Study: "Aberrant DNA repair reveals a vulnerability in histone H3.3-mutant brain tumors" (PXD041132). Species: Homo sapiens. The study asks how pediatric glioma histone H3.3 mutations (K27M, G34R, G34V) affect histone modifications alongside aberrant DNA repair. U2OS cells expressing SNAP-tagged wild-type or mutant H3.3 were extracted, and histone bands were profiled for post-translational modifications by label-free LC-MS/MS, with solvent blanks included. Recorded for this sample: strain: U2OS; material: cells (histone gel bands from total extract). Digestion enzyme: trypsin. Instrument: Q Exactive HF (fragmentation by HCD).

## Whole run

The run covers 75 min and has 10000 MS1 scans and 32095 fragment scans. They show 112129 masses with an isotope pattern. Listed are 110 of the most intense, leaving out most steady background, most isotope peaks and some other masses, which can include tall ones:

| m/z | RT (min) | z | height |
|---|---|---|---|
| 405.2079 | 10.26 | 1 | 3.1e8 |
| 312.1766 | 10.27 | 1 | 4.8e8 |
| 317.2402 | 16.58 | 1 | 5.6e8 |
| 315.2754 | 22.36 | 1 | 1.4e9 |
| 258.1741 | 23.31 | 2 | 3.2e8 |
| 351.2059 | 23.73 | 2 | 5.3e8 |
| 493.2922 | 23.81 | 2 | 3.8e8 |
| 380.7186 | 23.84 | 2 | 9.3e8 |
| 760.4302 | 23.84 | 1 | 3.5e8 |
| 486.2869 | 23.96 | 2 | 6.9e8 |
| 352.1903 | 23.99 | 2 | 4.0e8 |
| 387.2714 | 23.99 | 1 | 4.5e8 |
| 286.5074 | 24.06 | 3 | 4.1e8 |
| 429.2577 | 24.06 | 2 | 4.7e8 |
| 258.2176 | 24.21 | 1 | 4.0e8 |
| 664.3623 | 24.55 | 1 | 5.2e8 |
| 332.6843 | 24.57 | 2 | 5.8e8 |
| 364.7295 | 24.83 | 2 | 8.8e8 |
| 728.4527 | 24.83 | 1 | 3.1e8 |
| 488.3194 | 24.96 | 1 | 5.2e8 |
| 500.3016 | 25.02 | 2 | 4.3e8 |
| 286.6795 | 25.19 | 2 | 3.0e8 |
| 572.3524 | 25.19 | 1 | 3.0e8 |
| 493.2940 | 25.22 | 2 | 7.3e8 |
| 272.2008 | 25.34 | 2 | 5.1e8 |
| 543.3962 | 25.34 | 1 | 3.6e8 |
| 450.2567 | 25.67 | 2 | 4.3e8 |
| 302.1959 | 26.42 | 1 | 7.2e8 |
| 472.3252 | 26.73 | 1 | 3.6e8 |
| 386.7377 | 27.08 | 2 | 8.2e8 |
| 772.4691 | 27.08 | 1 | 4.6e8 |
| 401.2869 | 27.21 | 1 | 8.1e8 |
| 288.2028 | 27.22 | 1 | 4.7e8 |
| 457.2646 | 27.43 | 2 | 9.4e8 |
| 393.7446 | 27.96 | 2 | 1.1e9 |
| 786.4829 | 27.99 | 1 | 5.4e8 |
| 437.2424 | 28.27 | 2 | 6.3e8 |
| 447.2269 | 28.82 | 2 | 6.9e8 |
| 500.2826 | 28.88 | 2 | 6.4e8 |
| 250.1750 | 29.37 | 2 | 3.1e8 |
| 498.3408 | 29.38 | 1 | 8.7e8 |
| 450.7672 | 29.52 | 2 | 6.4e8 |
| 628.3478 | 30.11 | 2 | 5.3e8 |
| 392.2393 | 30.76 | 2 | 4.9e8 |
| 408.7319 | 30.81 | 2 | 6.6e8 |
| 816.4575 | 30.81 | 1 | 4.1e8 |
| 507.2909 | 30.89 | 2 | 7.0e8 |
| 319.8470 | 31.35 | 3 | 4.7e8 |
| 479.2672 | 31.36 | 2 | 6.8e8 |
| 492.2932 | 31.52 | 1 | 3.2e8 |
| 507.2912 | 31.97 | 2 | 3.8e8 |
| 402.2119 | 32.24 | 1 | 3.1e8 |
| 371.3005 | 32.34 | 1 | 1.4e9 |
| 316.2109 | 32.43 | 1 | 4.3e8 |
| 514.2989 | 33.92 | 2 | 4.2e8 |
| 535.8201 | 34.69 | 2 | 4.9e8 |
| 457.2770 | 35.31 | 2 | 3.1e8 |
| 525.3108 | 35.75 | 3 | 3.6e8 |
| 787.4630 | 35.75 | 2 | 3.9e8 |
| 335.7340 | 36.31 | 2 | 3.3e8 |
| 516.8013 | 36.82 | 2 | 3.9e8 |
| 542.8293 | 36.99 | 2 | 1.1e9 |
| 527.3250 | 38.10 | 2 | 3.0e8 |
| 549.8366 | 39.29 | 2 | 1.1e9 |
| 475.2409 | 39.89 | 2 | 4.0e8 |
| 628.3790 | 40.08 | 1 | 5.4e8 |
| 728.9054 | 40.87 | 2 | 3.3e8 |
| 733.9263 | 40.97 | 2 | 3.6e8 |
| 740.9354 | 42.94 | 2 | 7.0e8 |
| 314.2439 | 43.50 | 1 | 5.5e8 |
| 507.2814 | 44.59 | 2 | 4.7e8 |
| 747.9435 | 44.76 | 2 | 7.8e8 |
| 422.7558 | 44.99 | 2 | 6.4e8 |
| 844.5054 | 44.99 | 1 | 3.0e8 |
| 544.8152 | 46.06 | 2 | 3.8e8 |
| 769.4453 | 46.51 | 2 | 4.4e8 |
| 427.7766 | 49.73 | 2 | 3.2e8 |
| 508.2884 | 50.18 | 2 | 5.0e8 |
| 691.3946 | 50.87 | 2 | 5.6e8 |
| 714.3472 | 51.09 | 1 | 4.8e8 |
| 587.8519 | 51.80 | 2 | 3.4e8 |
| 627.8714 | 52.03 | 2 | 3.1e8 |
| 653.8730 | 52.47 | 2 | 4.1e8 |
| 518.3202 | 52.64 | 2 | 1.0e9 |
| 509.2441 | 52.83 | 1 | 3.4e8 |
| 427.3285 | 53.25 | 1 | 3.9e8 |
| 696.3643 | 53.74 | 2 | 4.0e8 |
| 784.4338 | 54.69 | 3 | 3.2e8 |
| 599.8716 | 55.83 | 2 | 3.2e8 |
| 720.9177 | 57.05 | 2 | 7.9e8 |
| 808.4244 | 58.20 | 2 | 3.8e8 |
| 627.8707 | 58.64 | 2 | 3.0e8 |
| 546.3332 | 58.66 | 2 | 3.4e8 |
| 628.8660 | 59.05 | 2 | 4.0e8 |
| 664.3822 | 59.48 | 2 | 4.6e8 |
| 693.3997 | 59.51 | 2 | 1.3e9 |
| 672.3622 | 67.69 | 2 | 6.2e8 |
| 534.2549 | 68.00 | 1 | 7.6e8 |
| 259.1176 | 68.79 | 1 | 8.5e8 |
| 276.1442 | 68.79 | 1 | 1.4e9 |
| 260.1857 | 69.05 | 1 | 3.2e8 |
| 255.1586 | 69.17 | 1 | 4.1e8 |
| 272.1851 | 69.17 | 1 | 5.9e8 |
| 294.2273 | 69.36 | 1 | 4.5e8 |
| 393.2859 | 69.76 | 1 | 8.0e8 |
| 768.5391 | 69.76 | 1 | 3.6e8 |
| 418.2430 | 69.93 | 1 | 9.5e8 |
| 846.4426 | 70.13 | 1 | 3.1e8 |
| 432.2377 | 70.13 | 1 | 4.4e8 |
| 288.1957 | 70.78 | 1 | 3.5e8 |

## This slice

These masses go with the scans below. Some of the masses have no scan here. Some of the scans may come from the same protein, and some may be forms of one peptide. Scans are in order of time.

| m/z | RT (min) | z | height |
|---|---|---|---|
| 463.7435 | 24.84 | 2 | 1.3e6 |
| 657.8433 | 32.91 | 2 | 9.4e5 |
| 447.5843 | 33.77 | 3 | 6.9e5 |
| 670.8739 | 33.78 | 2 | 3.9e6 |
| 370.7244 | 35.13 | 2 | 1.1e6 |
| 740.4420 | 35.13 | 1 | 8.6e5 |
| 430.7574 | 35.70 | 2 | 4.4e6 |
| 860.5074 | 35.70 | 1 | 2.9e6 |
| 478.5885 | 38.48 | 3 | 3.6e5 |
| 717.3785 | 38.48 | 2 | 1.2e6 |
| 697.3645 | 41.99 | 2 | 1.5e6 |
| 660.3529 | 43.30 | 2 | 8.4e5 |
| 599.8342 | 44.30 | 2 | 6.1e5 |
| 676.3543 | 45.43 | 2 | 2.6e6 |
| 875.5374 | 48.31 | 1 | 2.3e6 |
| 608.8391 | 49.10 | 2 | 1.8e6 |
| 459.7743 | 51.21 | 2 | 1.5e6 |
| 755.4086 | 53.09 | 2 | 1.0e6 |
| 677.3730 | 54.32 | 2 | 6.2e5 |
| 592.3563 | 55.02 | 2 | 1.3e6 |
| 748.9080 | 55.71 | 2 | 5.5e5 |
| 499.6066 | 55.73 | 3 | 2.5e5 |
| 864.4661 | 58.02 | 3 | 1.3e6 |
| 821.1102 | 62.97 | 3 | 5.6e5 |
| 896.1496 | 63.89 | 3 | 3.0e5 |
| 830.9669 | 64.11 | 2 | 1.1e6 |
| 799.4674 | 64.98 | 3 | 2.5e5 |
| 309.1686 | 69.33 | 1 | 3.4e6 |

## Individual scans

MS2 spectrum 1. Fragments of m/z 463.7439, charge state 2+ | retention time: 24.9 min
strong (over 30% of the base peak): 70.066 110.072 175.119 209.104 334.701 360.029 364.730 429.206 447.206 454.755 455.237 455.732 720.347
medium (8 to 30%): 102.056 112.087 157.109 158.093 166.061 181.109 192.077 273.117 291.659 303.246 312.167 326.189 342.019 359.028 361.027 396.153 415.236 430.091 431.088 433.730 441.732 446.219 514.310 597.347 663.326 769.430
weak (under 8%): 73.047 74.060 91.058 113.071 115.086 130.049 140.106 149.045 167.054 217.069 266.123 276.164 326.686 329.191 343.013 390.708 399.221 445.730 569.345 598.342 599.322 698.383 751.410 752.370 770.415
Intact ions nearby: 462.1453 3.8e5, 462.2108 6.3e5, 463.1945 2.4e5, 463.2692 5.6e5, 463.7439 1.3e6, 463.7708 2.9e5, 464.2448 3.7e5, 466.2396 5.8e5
Assigned peaks: {"74.060": "immonium T", "102.056": "a1", "110.072": "immonium H", "112.087": "immonium R-NH3", "130.049": "b1", "157.109": "y1-H2O", "158.093": "y1-NH3", "175.119": "y1", "276.164": "y2", "326.189": "y5-NH3^2", "334.701": "y5^2", "390.708": "y6-NH3^2", "396.153": "b3", "399.221": "y6^2", "415.236": "y3-NH3", "455.237": "prec-NH3^2", "514.310": "y4-NH3", "752.370": "b6"}
Candidate sequences:
1. [+42.0106]-SEHVRTR: high
Source protein: Putative G antigen family E member 3 (PAGE2B, Q5JRK9)

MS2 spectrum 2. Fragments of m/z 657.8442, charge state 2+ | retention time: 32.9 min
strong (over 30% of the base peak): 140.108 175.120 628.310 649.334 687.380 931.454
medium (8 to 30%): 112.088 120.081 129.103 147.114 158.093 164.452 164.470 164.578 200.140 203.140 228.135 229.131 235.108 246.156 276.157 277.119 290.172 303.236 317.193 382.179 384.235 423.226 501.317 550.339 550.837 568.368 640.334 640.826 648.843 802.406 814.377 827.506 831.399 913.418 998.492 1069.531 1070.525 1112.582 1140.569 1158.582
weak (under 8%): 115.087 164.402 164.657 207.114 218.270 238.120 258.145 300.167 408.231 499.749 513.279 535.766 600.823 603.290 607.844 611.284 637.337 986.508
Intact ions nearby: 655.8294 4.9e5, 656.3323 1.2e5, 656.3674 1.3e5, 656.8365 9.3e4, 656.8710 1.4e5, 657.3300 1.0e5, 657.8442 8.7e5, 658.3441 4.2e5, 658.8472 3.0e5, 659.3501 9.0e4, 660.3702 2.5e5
Assigned peaks: {"112.088": "immonium R-NH3", "158.093": "y1-NH3", "175.120": "y1", "200.140": "a2", "228.135": "b2", "229.131": "y2-NH3", "246.156": "y2", "300.167": "y3-NH3", "317.193": "y3", "384.235": "b3", "499.749": "b8^2", "501.317": "y4", "513.279": "b4", "535.766": "y9-NH3^2", "600.823": "y10^2", "611.284": "b5-NH3", "628.310": "b5", "648.843": "prec-H2O^2", "649.334": "prec-NH3^2", "687.380": "y6", "802.406": "y7", "814.377": "b7", "931.454": "y8", "998.492": "b8", "1069.531": "b9", "1070.525": "y9-NH3", "1140.569": "b10"}
Candidate sequences:
1. NLREDGEK[+56.0262]AAR: fairly high
Source protein: Guanine nucleotide-binding protein G(i) subunit alpha-2 (GNAI2, P04899) (or a close relative)

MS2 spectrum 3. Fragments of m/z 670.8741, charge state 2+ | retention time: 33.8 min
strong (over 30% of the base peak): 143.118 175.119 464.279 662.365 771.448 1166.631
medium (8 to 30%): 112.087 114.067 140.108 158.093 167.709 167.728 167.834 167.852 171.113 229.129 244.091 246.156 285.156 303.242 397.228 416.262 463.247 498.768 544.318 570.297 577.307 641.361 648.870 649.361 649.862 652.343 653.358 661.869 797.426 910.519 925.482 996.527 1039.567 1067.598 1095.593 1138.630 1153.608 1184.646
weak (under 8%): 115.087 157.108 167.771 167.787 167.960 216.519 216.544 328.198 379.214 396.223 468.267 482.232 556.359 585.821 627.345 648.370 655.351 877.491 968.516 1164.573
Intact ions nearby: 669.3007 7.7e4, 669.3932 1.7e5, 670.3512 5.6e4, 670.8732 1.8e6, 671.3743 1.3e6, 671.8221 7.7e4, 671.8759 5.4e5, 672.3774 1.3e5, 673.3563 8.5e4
Assigned peaks: {"112.087": "immonium R-NH3", "143.118": "a2", "157.108": "y1-H2O", "158.093": "y1-NH3", "171.113": "b2", "175.119": "y1", "229.129": "y2-NH3", "244.091": "int NE", "246.156": "y2", "285.156": "b3", "328.198": "y3-NH3", "416.262": "y4", "463.247": "b8^2", "464.279": "y8^2", "498.768": "b9^2", "544.318": "y5", "570.297": "b5", "577.307": "y10-NH3^2", "585.821": "y10^2", "652.343": "b6-NH3", "655.351": "y6-NH3", "661.869": "prec-H2O^2", "662.365": "prec-NH3^2", "771.448": "y7", "797.426": "b7", "910.519": "y8-NH3", "925.482": "b8", "996.527": "b9", "1039.567": "y9-NH3", "1067.598": "a10", "1095.593": "b10", "1138.630": "a11", "1153.608": "y10-NH3", "1166.631": "b11"}
Candidate sequences:
1. AVNERVQQAVAR: high
Source protein: Pyridoxal phosphate homeostasis protein (PLPBP, O94903)

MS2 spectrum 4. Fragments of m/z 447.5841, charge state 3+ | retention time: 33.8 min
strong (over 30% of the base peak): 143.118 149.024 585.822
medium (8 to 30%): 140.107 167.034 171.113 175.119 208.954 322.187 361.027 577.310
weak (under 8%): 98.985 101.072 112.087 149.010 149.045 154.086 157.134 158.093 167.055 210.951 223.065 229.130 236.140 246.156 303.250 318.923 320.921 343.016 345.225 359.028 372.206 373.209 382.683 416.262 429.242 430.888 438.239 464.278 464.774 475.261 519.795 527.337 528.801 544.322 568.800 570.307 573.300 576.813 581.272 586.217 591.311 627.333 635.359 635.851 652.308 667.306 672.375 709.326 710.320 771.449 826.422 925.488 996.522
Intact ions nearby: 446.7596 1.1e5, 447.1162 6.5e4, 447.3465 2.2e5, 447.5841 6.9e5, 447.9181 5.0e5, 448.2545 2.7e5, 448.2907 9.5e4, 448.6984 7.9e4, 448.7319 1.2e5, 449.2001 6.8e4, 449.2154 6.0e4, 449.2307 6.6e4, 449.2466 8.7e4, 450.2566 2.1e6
The same neutral mass as scan 3, in a different charge state and at about the same time. The peaks in common include scan 3's b9, y1, y2, y4, y5, y7, y8^2 and y10^2.
Assigned peaks: {"101.072": "immonium Q", "112.087": "immonium R-NH3", "143.118": "a2", "158.093": "y1-NH3", "171.113": "b2", "175.119": "y1", "229.130": "y2-NH3", "246.156": "y2", "345.225": "y3", "416.262": "y4", "464.278": "y8^2", "519.795": "y9-H2O^2", "528.801": "y9^2", "544.322": "y5", "576.813": "y10-H2O^2", "577.310": "y10-NH3^2", "585.822": "y10^2", "635.359": "y11^2", "672.375": "y6", "771.449": "y7", "925.488": "b8", "996.522": "b9"}
Candidate sequences:
1. AVNERVQQAVAR: high
Source protein: Pyridoxal phosphate homeostasis protein (PLPBP, O94903)

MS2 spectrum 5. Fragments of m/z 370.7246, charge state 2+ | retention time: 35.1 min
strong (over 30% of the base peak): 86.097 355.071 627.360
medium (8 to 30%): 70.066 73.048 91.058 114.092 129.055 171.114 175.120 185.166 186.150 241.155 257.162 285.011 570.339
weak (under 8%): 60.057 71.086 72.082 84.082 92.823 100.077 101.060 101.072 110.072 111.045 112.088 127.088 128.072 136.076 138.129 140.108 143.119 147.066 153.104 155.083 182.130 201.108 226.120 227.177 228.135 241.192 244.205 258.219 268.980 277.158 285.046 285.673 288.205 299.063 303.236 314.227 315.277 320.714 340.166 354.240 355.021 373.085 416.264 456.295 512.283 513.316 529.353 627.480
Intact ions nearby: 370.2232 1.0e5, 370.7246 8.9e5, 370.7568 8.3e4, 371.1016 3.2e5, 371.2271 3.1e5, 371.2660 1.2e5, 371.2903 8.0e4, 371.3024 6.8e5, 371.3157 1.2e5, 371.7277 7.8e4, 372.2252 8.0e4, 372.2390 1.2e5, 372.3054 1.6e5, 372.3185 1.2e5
Assigned peaks: {"70.066": "immonium P", "86.097": "immonium L/I", "101.072": "immonium Q", "112.088": "immonium R-NH3", "127.088": "int GP-CO", "143.119": "a2", "153.104": "b2-H2O", "155.083": "int GP", "171.114": "b2", "175.120": "y1", "226.120": "int PQ", "228.135": "b3", "257.162": "y4^2", "277.158": "y5-NH3^2", "285.673": "y5^2", "288.205": "y2", "340.166": "int GGPQ", "416.264": "y3", "513.316": "y4", "570.339": "y5", "627.360": "y6"}
Candidate sequences:
1. LGGPQLR: high
Source protein: Large ribosomal subunit protein uL23m (MRPL23, Q16540)

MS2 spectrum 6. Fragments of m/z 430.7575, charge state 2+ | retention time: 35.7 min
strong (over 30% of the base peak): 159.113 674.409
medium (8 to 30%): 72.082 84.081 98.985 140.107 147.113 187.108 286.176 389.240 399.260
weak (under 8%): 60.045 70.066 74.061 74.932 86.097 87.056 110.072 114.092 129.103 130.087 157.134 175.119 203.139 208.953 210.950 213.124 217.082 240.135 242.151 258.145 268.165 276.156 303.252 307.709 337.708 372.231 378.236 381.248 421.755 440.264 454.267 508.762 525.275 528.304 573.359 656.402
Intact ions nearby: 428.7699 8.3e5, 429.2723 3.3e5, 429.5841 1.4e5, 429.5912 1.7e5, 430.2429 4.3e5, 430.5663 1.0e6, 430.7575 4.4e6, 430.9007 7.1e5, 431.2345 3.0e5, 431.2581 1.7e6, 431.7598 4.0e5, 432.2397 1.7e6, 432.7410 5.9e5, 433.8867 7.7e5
Assigned peaks: {"60.045": "a1", "72.082": "immonium V", "74.061": "immonium T", "84.081": "immonium K-NH3", "86.097": "immonium L/I", "129.103": "y1-H2O", "130.087": "y1-NH3", "147.113": "y1", "159.113": "a2", "187.108": "b2", "258.145": "y2-H2O", "268.165": "int TK[+56.0262]-H2O", "276.156": "y2", "286.176": "int TK[+56.0262]", "337.708": "y5^2", "378.236": "y6-H2O^2", "381.248": "int TK[+56.0262]L-H2O", "389.240": "y3", "399.260": "int TK[+56.0262]L", "421.755": "prec-H2O^2", "454.267": "b4-H2O", "528.304": "int TK[+56.0262]LE", "573.359": "y4", "656.402": "y5-H2O", "674.409": "y5"}
Candidate sequences:
1. SVTK[+56.0262]LEK: fairly high
Source protein: Tropomyosin alpha-1 chain (TPM1, P09493)

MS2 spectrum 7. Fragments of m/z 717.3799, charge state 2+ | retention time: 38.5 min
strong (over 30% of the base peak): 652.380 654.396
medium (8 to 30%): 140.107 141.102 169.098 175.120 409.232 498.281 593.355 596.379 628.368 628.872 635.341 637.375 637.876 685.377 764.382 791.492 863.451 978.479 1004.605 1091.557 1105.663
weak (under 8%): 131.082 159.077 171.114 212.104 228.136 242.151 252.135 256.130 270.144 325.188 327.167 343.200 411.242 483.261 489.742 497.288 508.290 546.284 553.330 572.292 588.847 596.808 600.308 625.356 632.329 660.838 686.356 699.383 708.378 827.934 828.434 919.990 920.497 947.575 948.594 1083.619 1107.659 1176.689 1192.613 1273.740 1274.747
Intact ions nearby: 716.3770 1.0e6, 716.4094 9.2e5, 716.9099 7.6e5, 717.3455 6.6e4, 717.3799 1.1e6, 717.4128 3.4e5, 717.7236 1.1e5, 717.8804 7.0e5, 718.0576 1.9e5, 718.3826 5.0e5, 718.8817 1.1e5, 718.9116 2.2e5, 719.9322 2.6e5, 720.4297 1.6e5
Assigned peaks: {"171.114": "b2", "175.120": "y1", "242.151": "b3", "325.188": "b4-H2O", "343.200": "b4", "411.242": "y3", "489.742": "y8^2", "498.281": "y4", "546.284": "y9^2", "596.808": "y10^2", "632.329": "y11^2", "635.341": "y5", "660.838": "y12^2", "708.378": "prec-H2O^2", "764.382": "y6", "863.451": "y7", "978.479": "y8", "1091.557": "y9", "1192.613": "y10"}
Candidate sequences:
1. LGATIDVEHSHVR: high
Source protein: Ras-related GTP-binding protein A (RRAGA, Q7L523)

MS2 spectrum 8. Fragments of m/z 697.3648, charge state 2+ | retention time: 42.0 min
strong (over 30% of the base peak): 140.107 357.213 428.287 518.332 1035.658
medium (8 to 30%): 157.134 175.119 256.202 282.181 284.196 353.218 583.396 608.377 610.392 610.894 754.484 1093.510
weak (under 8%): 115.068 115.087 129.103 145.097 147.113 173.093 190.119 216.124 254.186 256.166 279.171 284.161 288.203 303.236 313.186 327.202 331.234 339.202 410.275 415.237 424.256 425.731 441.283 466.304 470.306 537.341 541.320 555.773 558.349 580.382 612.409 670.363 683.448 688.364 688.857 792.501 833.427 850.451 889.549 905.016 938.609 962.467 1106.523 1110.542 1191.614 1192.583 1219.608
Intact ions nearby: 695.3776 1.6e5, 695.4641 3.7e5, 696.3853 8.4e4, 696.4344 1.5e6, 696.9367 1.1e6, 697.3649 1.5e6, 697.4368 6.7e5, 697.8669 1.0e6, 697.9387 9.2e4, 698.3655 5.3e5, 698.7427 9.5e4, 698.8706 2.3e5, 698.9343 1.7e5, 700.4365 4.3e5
Assigned peaks: {"157.134": "a1", "175.119": "y1", "256.202": "a2", "284.196": "b2", "288.203": "y2", "415.237": "b3", "425.731": "y6^2", "541.320": "y4-NH3", "555.773": "y8^2", "558.349": "y4", "670.363": "y5-NH3", "688.364": "prec-H2O^2", "688.857": "prec-NH3^2", "833.427": "y6-NH3", "850.451": "y6", "962.467": "y7-NH3", "1093.510": "y8-NH3", "1106.523": "b8", "1110.542": "y8", "1191.614": "a9", "1192.583": "y9-NH3", "1219.608": "b9"}
Candidate sequences:
1. K[+56.0262]VMEYENRIR: medium
2. [+56.0262]-KVMEYENRIR: very low
Source protein: Calcium uptake protein 1, mitochondrial (MICU1, Q9BPX6)

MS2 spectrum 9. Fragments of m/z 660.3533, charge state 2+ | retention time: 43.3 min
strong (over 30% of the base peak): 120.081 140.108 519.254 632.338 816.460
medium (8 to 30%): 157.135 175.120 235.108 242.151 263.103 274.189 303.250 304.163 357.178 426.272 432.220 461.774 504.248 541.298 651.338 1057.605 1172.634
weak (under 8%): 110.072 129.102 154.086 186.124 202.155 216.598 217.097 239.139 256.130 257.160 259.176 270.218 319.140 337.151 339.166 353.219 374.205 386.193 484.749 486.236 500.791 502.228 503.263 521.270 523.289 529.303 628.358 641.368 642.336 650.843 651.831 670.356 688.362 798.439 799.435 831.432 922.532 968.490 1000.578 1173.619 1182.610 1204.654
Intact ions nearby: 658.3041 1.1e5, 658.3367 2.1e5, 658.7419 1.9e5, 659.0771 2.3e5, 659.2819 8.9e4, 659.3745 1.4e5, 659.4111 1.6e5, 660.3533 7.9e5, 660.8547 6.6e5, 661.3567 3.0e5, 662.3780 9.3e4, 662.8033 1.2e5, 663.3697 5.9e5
Assigned peaks: {"120.081": "immonium F", "175.120": "y1", "235.108": "a2", "242.151": "int GK[+56.0262]", "263.103": "b2", "304.163": "y2", "357.178": "int DGK[+56.0262]", "426.272": "int GK[+56.0262]K[+56.0262]", "432.220": "y3", "486.236": "b4-H2O", "500.791": "y7^2", "502.228": "y4-NH3", "504.248": "b4", "519.254": "y4", "529.303": "y8^2", "541.298": "int DGK[+56.0262]K[+56.0262]", "632.338": "y5", "651.338": "prec-H2O^2", "651.831": "prec-NH3^2", "670.356": "b5-H2O", "688.362": "b5", "798.439": "y6-H2O", "799.435": "y6-NH3", "816.460": "y6", "1000.578": "y7", "1057.605": "y8", "1172.634": "y9"}
Candidate sequences:
1. FDGK[+56.0262]K[+56.0262]ISQER: fairly high
Source protein: Calcium uptake protein 1, mitochondrial (MICU1, Q9BPX6)

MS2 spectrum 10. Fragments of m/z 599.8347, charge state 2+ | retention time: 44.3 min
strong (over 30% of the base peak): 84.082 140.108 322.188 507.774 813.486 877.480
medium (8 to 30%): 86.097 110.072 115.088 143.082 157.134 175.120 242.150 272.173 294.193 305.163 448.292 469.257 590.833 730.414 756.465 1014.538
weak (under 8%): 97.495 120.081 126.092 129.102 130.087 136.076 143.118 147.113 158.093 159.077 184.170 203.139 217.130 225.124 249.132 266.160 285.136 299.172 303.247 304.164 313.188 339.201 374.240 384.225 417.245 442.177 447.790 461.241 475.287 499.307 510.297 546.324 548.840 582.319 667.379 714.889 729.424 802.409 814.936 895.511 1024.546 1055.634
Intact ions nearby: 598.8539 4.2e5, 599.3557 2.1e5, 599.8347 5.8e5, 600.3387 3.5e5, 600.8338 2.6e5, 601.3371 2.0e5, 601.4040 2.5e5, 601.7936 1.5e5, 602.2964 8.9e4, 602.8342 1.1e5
Assigned peaks: {"86.097": "immonium L/I", "110.072": "immonium H", "120.081": "immonium F", "157.134": "a1", "158.093": "y1-NH3", "175.120": "y1", "285.136": "int HF", "294.193": "a2", "304.164": "y2", "305.163": "b2-NH3", "322.188": "b2", "417.245": "y3", "461.241": "int FEK[+56.0262]", "469.257": "b3", "507.774": "y7^2", "590.833": "prec-H2O^2", "730.414": "y5", "877.480": "y6", "895.511": "b6", "1014.538": "y7", "1024.546": "b7"}
Candidate sequences:
1. K[+56.0262]HFEK[+56.0262]LER: fairly high
Source protein: Ras-related GTP-binding protein A (RRAGA, Q7L523) (or a close relative)

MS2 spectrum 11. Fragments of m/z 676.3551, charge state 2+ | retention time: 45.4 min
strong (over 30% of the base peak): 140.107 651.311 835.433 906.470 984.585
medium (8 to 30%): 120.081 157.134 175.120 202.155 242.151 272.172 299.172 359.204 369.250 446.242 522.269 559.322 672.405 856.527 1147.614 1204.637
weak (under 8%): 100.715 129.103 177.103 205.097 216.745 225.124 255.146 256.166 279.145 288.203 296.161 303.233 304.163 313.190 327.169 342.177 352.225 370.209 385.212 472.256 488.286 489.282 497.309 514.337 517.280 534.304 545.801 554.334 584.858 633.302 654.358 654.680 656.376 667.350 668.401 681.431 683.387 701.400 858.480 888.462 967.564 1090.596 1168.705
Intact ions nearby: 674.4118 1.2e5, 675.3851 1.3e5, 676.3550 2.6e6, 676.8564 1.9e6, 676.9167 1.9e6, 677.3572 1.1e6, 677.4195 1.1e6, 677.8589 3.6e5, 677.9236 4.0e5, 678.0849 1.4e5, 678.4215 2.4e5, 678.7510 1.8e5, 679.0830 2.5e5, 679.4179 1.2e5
Assigned peaks: {"120.081": "immonium F", "175.120": "y1", "177.103": "a2", "205.097": "b2", "242.151": "int GK[+56.0262]", "255.146": "y2-NH3", "256.166": "int K[+56.0262]A", "272.172": "y2", "299.172": "int GGK[+56.0262]", "313.190": "int GK[+56.0262]A", "342.177": "y3-NH3", "359.204": "y3", "370.209": "int GGK[+56.0262]A", "385.212": "int AK[+56.0262]E", "446.242": "b4", "489.282": "a5", "497.309": "int GK[+56.0262]AK[+56.0262]", "517.280": "b5", "522.269": "y4", "545.801": "y8^2", "633.302": "y5-H2O", "651.311": "y5", "667.350": "prec-H2O^2", "683.387": "b6-H2O", "701.400": "b6", "835.433": "y6", "888.462": "y7-H2O", "906.470": "y7", "1090.596": "y8", "1147.614": "y9", "1204.637": "y10"}
Candidate sequences:
1. FGGK[+56.0262]AK[+56.0262]EYSPR: fairly high
Source protein: Holocytochrome c-type synthase (HCCS, P53701)

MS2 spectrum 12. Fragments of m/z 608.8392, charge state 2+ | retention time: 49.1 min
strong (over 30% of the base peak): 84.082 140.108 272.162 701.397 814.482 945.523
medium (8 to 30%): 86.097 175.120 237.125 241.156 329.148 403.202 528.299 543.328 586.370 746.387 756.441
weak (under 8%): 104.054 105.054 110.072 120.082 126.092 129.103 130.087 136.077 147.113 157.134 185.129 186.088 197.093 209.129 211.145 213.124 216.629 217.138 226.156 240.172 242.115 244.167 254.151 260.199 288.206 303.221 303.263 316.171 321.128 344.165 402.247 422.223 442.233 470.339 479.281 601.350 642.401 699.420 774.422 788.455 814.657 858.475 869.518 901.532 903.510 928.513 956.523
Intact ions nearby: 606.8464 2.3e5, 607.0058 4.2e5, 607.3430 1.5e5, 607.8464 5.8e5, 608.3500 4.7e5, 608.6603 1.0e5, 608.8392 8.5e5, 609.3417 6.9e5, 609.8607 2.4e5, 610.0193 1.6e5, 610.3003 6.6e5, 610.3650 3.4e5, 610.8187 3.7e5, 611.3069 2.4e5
Assigned peaks: {"86.097": "immonium L/I", "104.054": "immonium M", "175.120": "y1", "244.167": "a2", "254.151": "b2-H2O", "272.162": "b2", "288.206": "y2", "316.171": "int K[+56.0262]M", "402.247": "y3", "403.202": "b3", "586.370": "y4", "701.397": "y5", "814.482": "y6", "945.523": "y7"}
Candidate sequences:
1. SK[+56.0262]MIDK[+56.0262]NLR: fairly high
Source protein: Guanine nucleotide-binding protein G(i) subunit alpha-2 (GNAI2, P04899)

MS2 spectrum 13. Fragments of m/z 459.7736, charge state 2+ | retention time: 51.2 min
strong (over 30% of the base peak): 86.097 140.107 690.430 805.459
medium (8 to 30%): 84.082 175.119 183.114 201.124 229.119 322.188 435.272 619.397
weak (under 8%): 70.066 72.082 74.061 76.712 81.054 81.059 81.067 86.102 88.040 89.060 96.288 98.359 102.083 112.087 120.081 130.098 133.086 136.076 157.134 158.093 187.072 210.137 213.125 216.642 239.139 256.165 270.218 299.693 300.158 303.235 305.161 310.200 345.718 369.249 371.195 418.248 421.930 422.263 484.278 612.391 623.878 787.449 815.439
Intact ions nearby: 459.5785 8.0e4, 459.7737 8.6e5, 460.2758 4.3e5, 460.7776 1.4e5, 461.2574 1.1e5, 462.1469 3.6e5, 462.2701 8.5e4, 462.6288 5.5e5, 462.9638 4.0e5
Assigned peaks: {"86.097": "immonium L/I", "88.040": "immonium D", "112.087": "immonium R-NH3", "120.081": "immonium F", "158.093": "y1-NH3", "175.119": "y1", "187.072": "int DA", "201.124": "a2", "229.119": "b2", "256.165": "int AK[+56.0262]", "300.158": "b3", "305.161": "y2-NH3", "310.200": "y4^2", "322.188": "y2", "345.718": "y5^2", "369.249": "int AK[+56.0262]I", "371.195": "int DAK[+56.0262]", "418.248": "y3-NH3", "435.272": "y3", "484.278": "b4", "619.397": "y4", "690.430": "y5", "787.449": "y6-H2O", "805.459": "y6"}
Candidate sequences:
1. LDAK[+56.0262]IFR: fairly high
Source protein: DNA dC->dU-editing enzyme APOBEC-3F (APOBEC3F, Q8IUX4) (or a close relative)

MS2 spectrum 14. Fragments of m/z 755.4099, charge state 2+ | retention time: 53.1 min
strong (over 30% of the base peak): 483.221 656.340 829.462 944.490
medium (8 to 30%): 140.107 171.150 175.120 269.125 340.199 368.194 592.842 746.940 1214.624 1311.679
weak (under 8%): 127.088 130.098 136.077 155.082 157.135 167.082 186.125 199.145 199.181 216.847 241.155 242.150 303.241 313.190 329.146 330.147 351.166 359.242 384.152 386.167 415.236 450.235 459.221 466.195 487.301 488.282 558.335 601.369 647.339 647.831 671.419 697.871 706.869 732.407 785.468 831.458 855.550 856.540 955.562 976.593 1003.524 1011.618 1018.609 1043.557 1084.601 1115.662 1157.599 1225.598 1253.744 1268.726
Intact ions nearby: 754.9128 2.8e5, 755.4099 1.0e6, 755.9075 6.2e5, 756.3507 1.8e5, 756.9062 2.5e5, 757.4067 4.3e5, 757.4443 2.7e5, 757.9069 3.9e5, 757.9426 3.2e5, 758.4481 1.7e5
Assigned peaks: {"127.088": "int PG-CO", "155.082": "int PG", "171.150": "a2", "175.120": "y1", "199.145": "b2", "269.125": "int PGN", "329.146": "int NVD", "359.242": "y2", "368.194": "int VPGN", "386.167": "int GNVD", "415.236": "y6^2", "450.235": "b5-NH3", "483.221": "int PGNVD", "488.282": "y3", "601.369": "y4", "647.339": "y11-H2O^2", "647.831": "y11-NH3^2", "656.340": "y11^2", "732.407": "y5", "829.462": "y6", "944.490": "y7", "1043.557": "y8", "1157.599": "y9", "1214.624": "y10", "1311.679": "y11"}
Candidate sequences:
1. VVPGNVDPMLEK[+56.0262]R: fairly high
Source protein: CMP-N-acetylneuraminate-beta-galactosamide-alpha-2,3-sialyltransferase 1 (ST3GAL1, Q11201)

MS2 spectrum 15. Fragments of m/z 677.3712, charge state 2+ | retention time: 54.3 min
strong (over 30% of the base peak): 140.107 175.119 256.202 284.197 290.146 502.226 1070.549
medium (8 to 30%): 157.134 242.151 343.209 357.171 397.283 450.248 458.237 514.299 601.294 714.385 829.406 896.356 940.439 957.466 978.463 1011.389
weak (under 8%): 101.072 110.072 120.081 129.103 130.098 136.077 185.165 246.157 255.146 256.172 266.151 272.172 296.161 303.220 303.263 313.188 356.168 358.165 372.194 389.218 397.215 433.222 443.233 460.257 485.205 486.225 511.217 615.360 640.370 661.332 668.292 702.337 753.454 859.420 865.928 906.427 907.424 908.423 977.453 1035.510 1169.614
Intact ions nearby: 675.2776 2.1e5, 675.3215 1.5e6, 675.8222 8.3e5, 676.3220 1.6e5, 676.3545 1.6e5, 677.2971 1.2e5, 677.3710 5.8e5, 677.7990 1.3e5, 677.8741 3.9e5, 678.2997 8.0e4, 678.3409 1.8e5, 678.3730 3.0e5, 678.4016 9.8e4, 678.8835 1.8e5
Assigned peaks: {"101.072": "immonium Q", "157.134": "a1", "175.119": "y1", "242.151": "int LQ", "256.202": "a2", "284.197": "b2", "290.146": "y2", "397.283": "b3", "485.205": "y4-NH3", "502.226": "y4", "601.294": "y5", "640.370": "b5", "714.385": "y6", "753.454": "b6", "829.406": "y7", "940.439": "y8-NH3", "957.466": "y8", "1070.549": "y9", "1169.614": "y10"}
Candidate sequences:
1. K[+56.0262]VLQDLVPDDR: fairly high
Source protein: Zinc finger protein 512 (ZNF512, Q96ME7)

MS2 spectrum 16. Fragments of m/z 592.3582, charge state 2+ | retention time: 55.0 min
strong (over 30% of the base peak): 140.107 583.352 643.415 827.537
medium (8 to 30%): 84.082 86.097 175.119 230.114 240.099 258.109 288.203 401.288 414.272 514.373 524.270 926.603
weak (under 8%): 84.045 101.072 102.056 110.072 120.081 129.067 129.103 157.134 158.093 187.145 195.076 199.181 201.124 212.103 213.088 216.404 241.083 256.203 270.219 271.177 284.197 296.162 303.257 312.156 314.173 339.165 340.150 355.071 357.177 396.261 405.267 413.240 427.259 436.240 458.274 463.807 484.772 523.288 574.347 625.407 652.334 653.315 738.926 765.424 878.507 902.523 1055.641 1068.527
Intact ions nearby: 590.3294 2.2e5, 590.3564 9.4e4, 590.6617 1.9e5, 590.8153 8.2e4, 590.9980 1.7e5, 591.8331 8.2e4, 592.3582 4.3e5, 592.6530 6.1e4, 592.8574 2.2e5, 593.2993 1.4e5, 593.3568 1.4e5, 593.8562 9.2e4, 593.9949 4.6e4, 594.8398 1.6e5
Assigned peaks: {"84.045": "immonium E-H2O", "86.097": "immonium L/I", "101.072": "a1", "102.056": "immonium E", "158.093": "y1-NH3", "175.119": "y1", "230.114": "a2", "240.099": "b2-H2O", "241.083": "b2-NH3", "256.203": "int VK[+56.0262]-CO", "258.109": "b2", "271.177": "y2-NH3", "284.197": "int VK[+56.0262]", "288.203": "y2", "296.162": "int K[+56.0262]E-H2O", "314.173": "int K[+56.0262]E", "339.165": "b3-H2O", "340.150": "b3-NH3", "357.177": "b3", "401.288": "y3", "405.267": "y6-H2O^2", "413.240": "int EVK[+56.0262]", "414.272": "y6^2", "427.259": "int K[+56.0262]EI", "463.807": "y7^2", "514.373": "y4", "523.288": "b4-H2O", "524.270": "b4-NH3", "583.352": "prec-H2O^2", "625.407": "y5-H2O", "643.415": "y5", "652.334": "b5-H2O", "653.315": "b5-NH3", "827.537": "y6", "878.507": "b7-H2O", "926.603": "y7", "1055.641": "y8"}
Candidate sequences:
1. QEVK[+56.0262]EILLR: fairly high
Source protein: Ferroptosis suppressor protein 1 (AIFM2, Q9BRQ8)

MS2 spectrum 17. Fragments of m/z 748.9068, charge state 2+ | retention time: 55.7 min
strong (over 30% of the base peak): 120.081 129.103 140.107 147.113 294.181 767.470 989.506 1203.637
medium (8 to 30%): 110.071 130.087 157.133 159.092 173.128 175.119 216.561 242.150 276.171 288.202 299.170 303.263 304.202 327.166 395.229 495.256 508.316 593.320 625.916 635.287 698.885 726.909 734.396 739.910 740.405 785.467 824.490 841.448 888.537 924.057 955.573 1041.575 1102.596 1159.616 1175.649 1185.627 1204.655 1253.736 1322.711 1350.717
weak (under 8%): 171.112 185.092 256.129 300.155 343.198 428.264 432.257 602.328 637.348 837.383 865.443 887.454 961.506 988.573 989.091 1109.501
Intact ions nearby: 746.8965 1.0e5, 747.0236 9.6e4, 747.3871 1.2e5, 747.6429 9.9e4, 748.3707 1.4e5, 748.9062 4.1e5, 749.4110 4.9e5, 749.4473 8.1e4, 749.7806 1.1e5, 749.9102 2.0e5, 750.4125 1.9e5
Assigned peaks: {"120.081": "immonium F", "129.103": "y1-H2O", "130.087": "y1-NH3", "147.113": "y1", "173.128": "a2", "276.171": "y2-H2O", "294.181": "y2", "300.155": "int K[+56.0262]D", "395.229": "y3", "495.256": "b8^2", "508.316": "y4", "593.320": "b10-H2O^2", "602.328": "b10^2", "637.348": "y5", "739.910": "prec-H2O^2", "740.405": "prec-NH3^2", "841.448": "y7", "961.506": "a8", "989.506": "b8", "1102.596": "b9", "1175.649": "a10", "1185.627": "b10-H2O", "1203.637": "b10", "1322.711": "a11", "1350.717": "b11"}
Candidate sequences:
1. SLK[+56.0262]DRGFELTFK: fairly high
Source protein: Dolichyl-diphosphooligosaccharide--protein glycosyltransferase 48 kDa subunit (DDOST, P39656)

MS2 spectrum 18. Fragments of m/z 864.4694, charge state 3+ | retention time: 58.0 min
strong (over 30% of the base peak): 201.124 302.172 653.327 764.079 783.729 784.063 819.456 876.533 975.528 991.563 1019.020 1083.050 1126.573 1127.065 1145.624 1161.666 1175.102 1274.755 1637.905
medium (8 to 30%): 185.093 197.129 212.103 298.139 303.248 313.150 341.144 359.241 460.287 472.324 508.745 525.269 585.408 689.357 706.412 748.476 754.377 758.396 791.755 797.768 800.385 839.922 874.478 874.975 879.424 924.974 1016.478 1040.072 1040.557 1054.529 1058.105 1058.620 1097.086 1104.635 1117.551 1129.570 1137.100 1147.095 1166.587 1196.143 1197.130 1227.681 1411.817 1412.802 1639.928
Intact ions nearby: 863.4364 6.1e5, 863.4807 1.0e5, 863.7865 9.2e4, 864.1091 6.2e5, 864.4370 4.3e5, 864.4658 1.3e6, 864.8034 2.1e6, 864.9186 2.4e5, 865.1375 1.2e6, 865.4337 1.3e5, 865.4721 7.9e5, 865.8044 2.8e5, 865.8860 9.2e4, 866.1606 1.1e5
Assigned peaks: {"201.124": "b2", "212.103": "int PN", "302.172": "b3", "313.150": "int TPN", "341.144": "int PNE", "359.241": "y2", "472.324": "y3", "525.269": "int PNEK[+56.0262]", "585.408": "y4", "653.327": "int PNEK[+56.0262]Q", "706.412": "y11^2", "748.476": "y5", "764.079": "y18^3", "797.768": "y19^3", "819.456": "y13^2", "874.478": "y14-H2O^2", "874.975": "y14-NH3^2", "876.533": "y6", "991.563": "y7", "1040.072": "y16^2", "1097.086": "y17^2", "1104.635": "y8", "1137.100": "y18-NH3^2", "1145.624": "y18^2", "1161.666": "y9", "1196.143": "y19^2", "1274.755": "y10", "1411.817": "y11", "1637.905": "y13"}
Candidate sequences:
1. SITPNEK[+56.0262]QPEHLGLDQYIIK[+56.0262]R: fairly high
Source protein: Calcium uptake protein 1, mitochondrial (MICU1, Q9BPX6)

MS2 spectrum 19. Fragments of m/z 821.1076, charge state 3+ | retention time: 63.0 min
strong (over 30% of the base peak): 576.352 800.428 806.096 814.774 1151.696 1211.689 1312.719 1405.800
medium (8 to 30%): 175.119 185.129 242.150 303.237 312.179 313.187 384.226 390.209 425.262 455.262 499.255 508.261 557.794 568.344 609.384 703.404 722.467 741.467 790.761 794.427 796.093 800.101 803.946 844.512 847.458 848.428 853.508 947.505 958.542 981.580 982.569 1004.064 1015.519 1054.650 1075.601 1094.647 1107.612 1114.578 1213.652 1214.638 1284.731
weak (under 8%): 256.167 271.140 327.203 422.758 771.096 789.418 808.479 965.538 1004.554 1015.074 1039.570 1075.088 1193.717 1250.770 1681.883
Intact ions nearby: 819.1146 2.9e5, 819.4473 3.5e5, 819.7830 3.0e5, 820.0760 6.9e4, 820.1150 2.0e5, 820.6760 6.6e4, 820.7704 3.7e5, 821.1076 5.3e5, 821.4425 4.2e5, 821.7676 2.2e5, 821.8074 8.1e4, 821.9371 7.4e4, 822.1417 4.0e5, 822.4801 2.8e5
Assigned peaks: {"175.119": "y1", "185.129": "b2", "256.167": "int AAL", "271.140": "int QAA", "312.179": "y2", "313.187": "b3", "327.203": "int AALA", "384.226": "b4", "425.262": "y3", "455.262": "b5", "568.344": "b6", "609.384": "y4", "703.404": "y11^2", "722.467": "y5", "803.946": "y14^2", "847.458": "y15^2", "853.508": "y6", "947.505": "y17^2", "981.580": "y7", "1039.570": "y19^2", "1075.088": "y20^2", "1094.647": "y8", "1193.717": "y9", "1405.800": "y11"}
Candidate sequences:
1. ALQAALAESGGSPDVLQMLK[+56.0262]IHR: fairly high
Source protein: Tumor necrosis factor receptor type 1-associated DEATH domain protein (TRADD, Q15628)

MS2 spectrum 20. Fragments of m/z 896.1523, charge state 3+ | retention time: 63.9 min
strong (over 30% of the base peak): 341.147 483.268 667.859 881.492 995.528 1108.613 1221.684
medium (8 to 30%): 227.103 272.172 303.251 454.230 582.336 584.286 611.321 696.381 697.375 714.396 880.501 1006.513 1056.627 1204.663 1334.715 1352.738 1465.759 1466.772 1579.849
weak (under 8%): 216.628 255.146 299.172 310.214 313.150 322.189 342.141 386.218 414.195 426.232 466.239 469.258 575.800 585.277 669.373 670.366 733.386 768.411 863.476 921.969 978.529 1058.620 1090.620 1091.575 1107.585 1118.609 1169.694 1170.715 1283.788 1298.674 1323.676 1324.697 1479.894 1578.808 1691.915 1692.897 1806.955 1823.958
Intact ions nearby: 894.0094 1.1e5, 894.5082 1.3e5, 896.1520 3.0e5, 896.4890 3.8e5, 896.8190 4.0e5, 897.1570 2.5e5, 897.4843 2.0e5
Assigned peaks: {"227.103": "int PE", "255.146": "y2-NH3", "272.172": "y2", "299.172": "int K[+56.0262]N", "322.189": "b3", "341.147": "int PEN", "386.218": "y3", "454.230": "int PENI", "466.239": "y4-NH3", "469.258": "b4", "483.268": "y4", "582.336": "y5", "584.286": "b5", "611.321": "b10^2", "667.859": "b11^2", "669.373": "a6", "696.381": "y6", "697.375": "b6", "733.386": "b12^2", "863.476": "b7-H2O", "880.501": "y7", "881.492": "b7", "978.529": "b8", "995.528": "y8", "1090.620": "y9-H2O", "1091.575": "y9-NH3", "1107.585": "b9", "1108.613": "y9", "1204.663": "y10-NH3", "1221.684": "y10", "1334.715": "b11", "1352.738": "y11", "1465.759": "b12", "1466.772": "b12+i", "1579.849": "y13", "1691.915": "b14", "1806.955": "b15"}
Candidate sequences:
1. IAHFDLK[+56.0262]PENIMLLDK[+56.0262]NVPNPR: fairly high
Source protein: Death-associated protein kinase 3 (DAPK3, O43293)

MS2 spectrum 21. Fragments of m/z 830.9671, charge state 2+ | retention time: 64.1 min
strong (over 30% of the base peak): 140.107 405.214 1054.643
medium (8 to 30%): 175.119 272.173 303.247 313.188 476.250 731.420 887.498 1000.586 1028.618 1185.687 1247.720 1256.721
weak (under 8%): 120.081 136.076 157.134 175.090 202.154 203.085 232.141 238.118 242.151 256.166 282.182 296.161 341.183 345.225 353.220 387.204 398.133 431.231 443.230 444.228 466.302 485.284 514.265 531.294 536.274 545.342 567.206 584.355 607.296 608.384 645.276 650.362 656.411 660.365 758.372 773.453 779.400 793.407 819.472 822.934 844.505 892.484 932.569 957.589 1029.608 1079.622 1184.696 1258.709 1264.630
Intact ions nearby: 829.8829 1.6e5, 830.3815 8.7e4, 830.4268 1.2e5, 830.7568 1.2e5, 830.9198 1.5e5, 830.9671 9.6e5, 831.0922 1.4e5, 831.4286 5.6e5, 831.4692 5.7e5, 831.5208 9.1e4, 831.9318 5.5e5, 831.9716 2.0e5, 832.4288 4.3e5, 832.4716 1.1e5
Assigned peaks: {"120.081": "immonium F", "136.076": "immonium Y", "175.090": "int AM-CO", "175.119": "y1", "203.085": "int AM", "242.151": "int GK[+56.0262]", "256.166": "int K[+56.0262]A", "272.173": "y2", "313.188": "int GK[+56.0262]A", "387.204": "b3-H2O", "405.214": "b3", "444.228": "int GK[+56.0262]AM", "476.250": "b4", "485.284": "y5", "584.355": "y6", "607.296": "b5", "731.420": "y7", "844.505": "y8", "957.589": "y9", "1054.643": "y10", "1185.687": "y11", "1256.721": "y12"}
Candidate sequences:
1. YGK[+56.0262]AMPLIFVGGVPR: fairly high
Source protein: Protein-tyrosine sulfotransferase 2 (TPST2, O60704)

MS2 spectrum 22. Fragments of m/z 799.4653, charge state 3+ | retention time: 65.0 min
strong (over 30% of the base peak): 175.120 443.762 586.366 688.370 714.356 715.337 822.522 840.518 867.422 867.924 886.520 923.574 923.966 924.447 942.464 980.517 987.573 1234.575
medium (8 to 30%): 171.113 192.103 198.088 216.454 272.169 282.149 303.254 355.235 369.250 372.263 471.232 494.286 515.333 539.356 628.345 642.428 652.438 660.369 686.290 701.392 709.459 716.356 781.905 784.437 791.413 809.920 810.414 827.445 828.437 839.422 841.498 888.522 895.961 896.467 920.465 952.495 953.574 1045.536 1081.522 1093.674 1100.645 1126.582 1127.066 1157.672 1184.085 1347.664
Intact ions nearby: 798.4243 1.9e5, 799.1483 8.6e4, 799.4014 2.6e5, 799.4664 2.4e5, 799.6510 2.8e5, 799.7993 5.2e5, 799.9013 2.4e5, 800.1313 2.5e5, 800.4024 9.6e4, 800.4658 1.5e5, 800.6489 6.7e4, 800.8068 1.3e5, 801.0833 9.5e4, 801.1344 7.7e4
Assigned peaks: {"171.113": "b2", "175.120": "y1", "355.235": "b3", "443.762": "y7^2", "494.286": "y8^2", "539.356": "b4", "642.428": "y5", "652.438": "b5", "709.459": "b6", "822.522": "y7-CH4SO", "886.520": "y7", "923.574": "y8-CH4SO", "953.574": "b8", "987.573": "y8", "1093.674": "y10-CH4SO", "1100.645": "y9", "1157.672": "y10"}
Candidate sequences:
1. VAK[+56.0262]K[+56.0262]LGMIAGGTGITPM[+15.9949]LQLIR: fairly high
Source protein: NADH-cytochrome b5 reductase 1 (CYB5R1, Q9UHQ9)

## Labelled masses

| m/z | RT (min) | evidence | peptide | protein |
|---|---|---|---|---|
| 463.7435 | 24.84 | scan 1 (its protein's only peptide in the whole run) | [+42.0106]-SEHVRTR | PAGE2B (rests on one peptide) |
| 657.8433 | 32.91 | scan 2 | NLREDGEK[+56.0262]AAR | GNAI2 (or a close relative) |
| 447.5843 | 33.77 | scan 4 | AVNERVQQAVAR | PLPBP |
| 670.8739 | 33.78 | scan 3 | AVNERVQQAVAR | PLPBP |
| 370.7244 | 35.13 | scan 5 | LGGPQLR | MRPL23 |
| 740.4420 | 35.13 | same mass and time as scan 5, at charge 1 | LGGPQLR | MRPL23 |
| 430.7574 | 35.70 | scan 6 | SVTK[+56.0262]LEK | TPM1 |
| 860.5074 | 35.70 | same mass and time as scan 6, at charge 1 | SVTK[+56.0262]LEK | TPM1 |
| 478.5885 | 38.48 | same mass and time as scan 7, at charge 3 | LGATIDVEHSHVR | RRAGA |
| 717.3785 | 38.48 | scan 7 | LGATIDVEHSHVR | RRAGA |
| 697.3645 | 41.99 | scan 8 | K[+56.0262]VMEYENRIR (site uncertain) | MICU1 |
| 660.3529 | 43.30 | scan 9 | FDGK[+56.0262]K[+56.0262]ISQER | MICU1 |
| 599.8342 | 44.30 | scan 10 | K[+56.0262]HFEK[+56.0262]LER | RRAGA (or a close relative) |
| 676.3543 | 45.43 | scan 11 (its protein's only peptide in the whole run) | FGGK[+56.0262]AK[+56.0262]EYSPR | HCCS (rests on one peptide) |
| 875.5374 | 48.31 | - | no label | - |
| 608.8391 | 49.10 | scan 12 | SK[+56.0262]MIDK[+56.0262]NLR | GNAI2 |
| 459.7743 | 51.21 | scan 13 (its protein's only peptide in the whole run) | LDAK[+56.0262]IFR | APOBEC3F (or a close relative) (rests on one peptide) |
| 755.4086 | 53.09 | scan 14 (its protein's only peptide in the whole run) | VVPGNVDPMLEK[+56.0262]R | ST3GAL1 (rests on one peptide) |
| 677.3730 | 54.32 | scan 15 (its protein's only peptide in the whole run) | K[+56.0262]VLQDLVPDDR | ZNF512 (rests on one peptide) |
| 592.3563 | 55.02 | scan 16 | QEVK[+56.0262]EILLR | AIFM2 |
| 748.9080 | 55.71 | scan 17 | SLK[+56.0262]DRGFELTFK | DDOST |
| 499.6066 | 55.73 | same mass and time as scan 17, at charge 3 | SLK[+56.0262]DRGFELTFK | DDOST |
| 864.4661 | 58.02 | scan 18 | SITPNEK[+56.0262]QPEHLGLDQYIIK[+56.0262]R | MICU1 |
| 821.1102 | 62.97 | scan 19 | ALQAALAESGGSPDVLQMLK[+56.0262]IHR | TRADD |
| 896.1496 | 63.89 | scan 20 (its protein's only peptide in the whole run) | IAHFDLK[+56.0262]PENIMLLDK[+56.0262]NVPNPR | DAPK3 (rests on one peptide) |
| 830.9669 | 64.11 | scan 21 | YGK[+56.0262]AMPLIFVGGVPR | TPST2 |
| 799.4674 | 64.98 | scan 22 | VAK[+56.0262]K[+56.0262]LGMIAGGTGITPM[+15.9949]LQLIR | CYB5R1 |
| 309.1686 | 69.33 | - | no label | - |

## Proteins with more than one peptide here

- Scans 2 and 12: 2 peptides of Guanine nucleotide-binding protein G(i) subunit alpha-2 (GNAI2, P04899). These scans cover residues 16-32 of its 355 residues. 1 of the peptides could also come from a close relative.
- Scans 7 and 10: 2 peptides of Ras-related GTP-binding protein A (RRAGA, Q7L523). These scans cover residues 39-51 and 295-302 of its 313 residues. 1 of the peptides could also come from a close relative.
- Scans 8, 9 and 18: 3 peptides of Calcium uptake protein 1, mitochondrial (MICU1, Q9BPX6). These scans cover residues 110-119 and 155-185 of its 476 residues.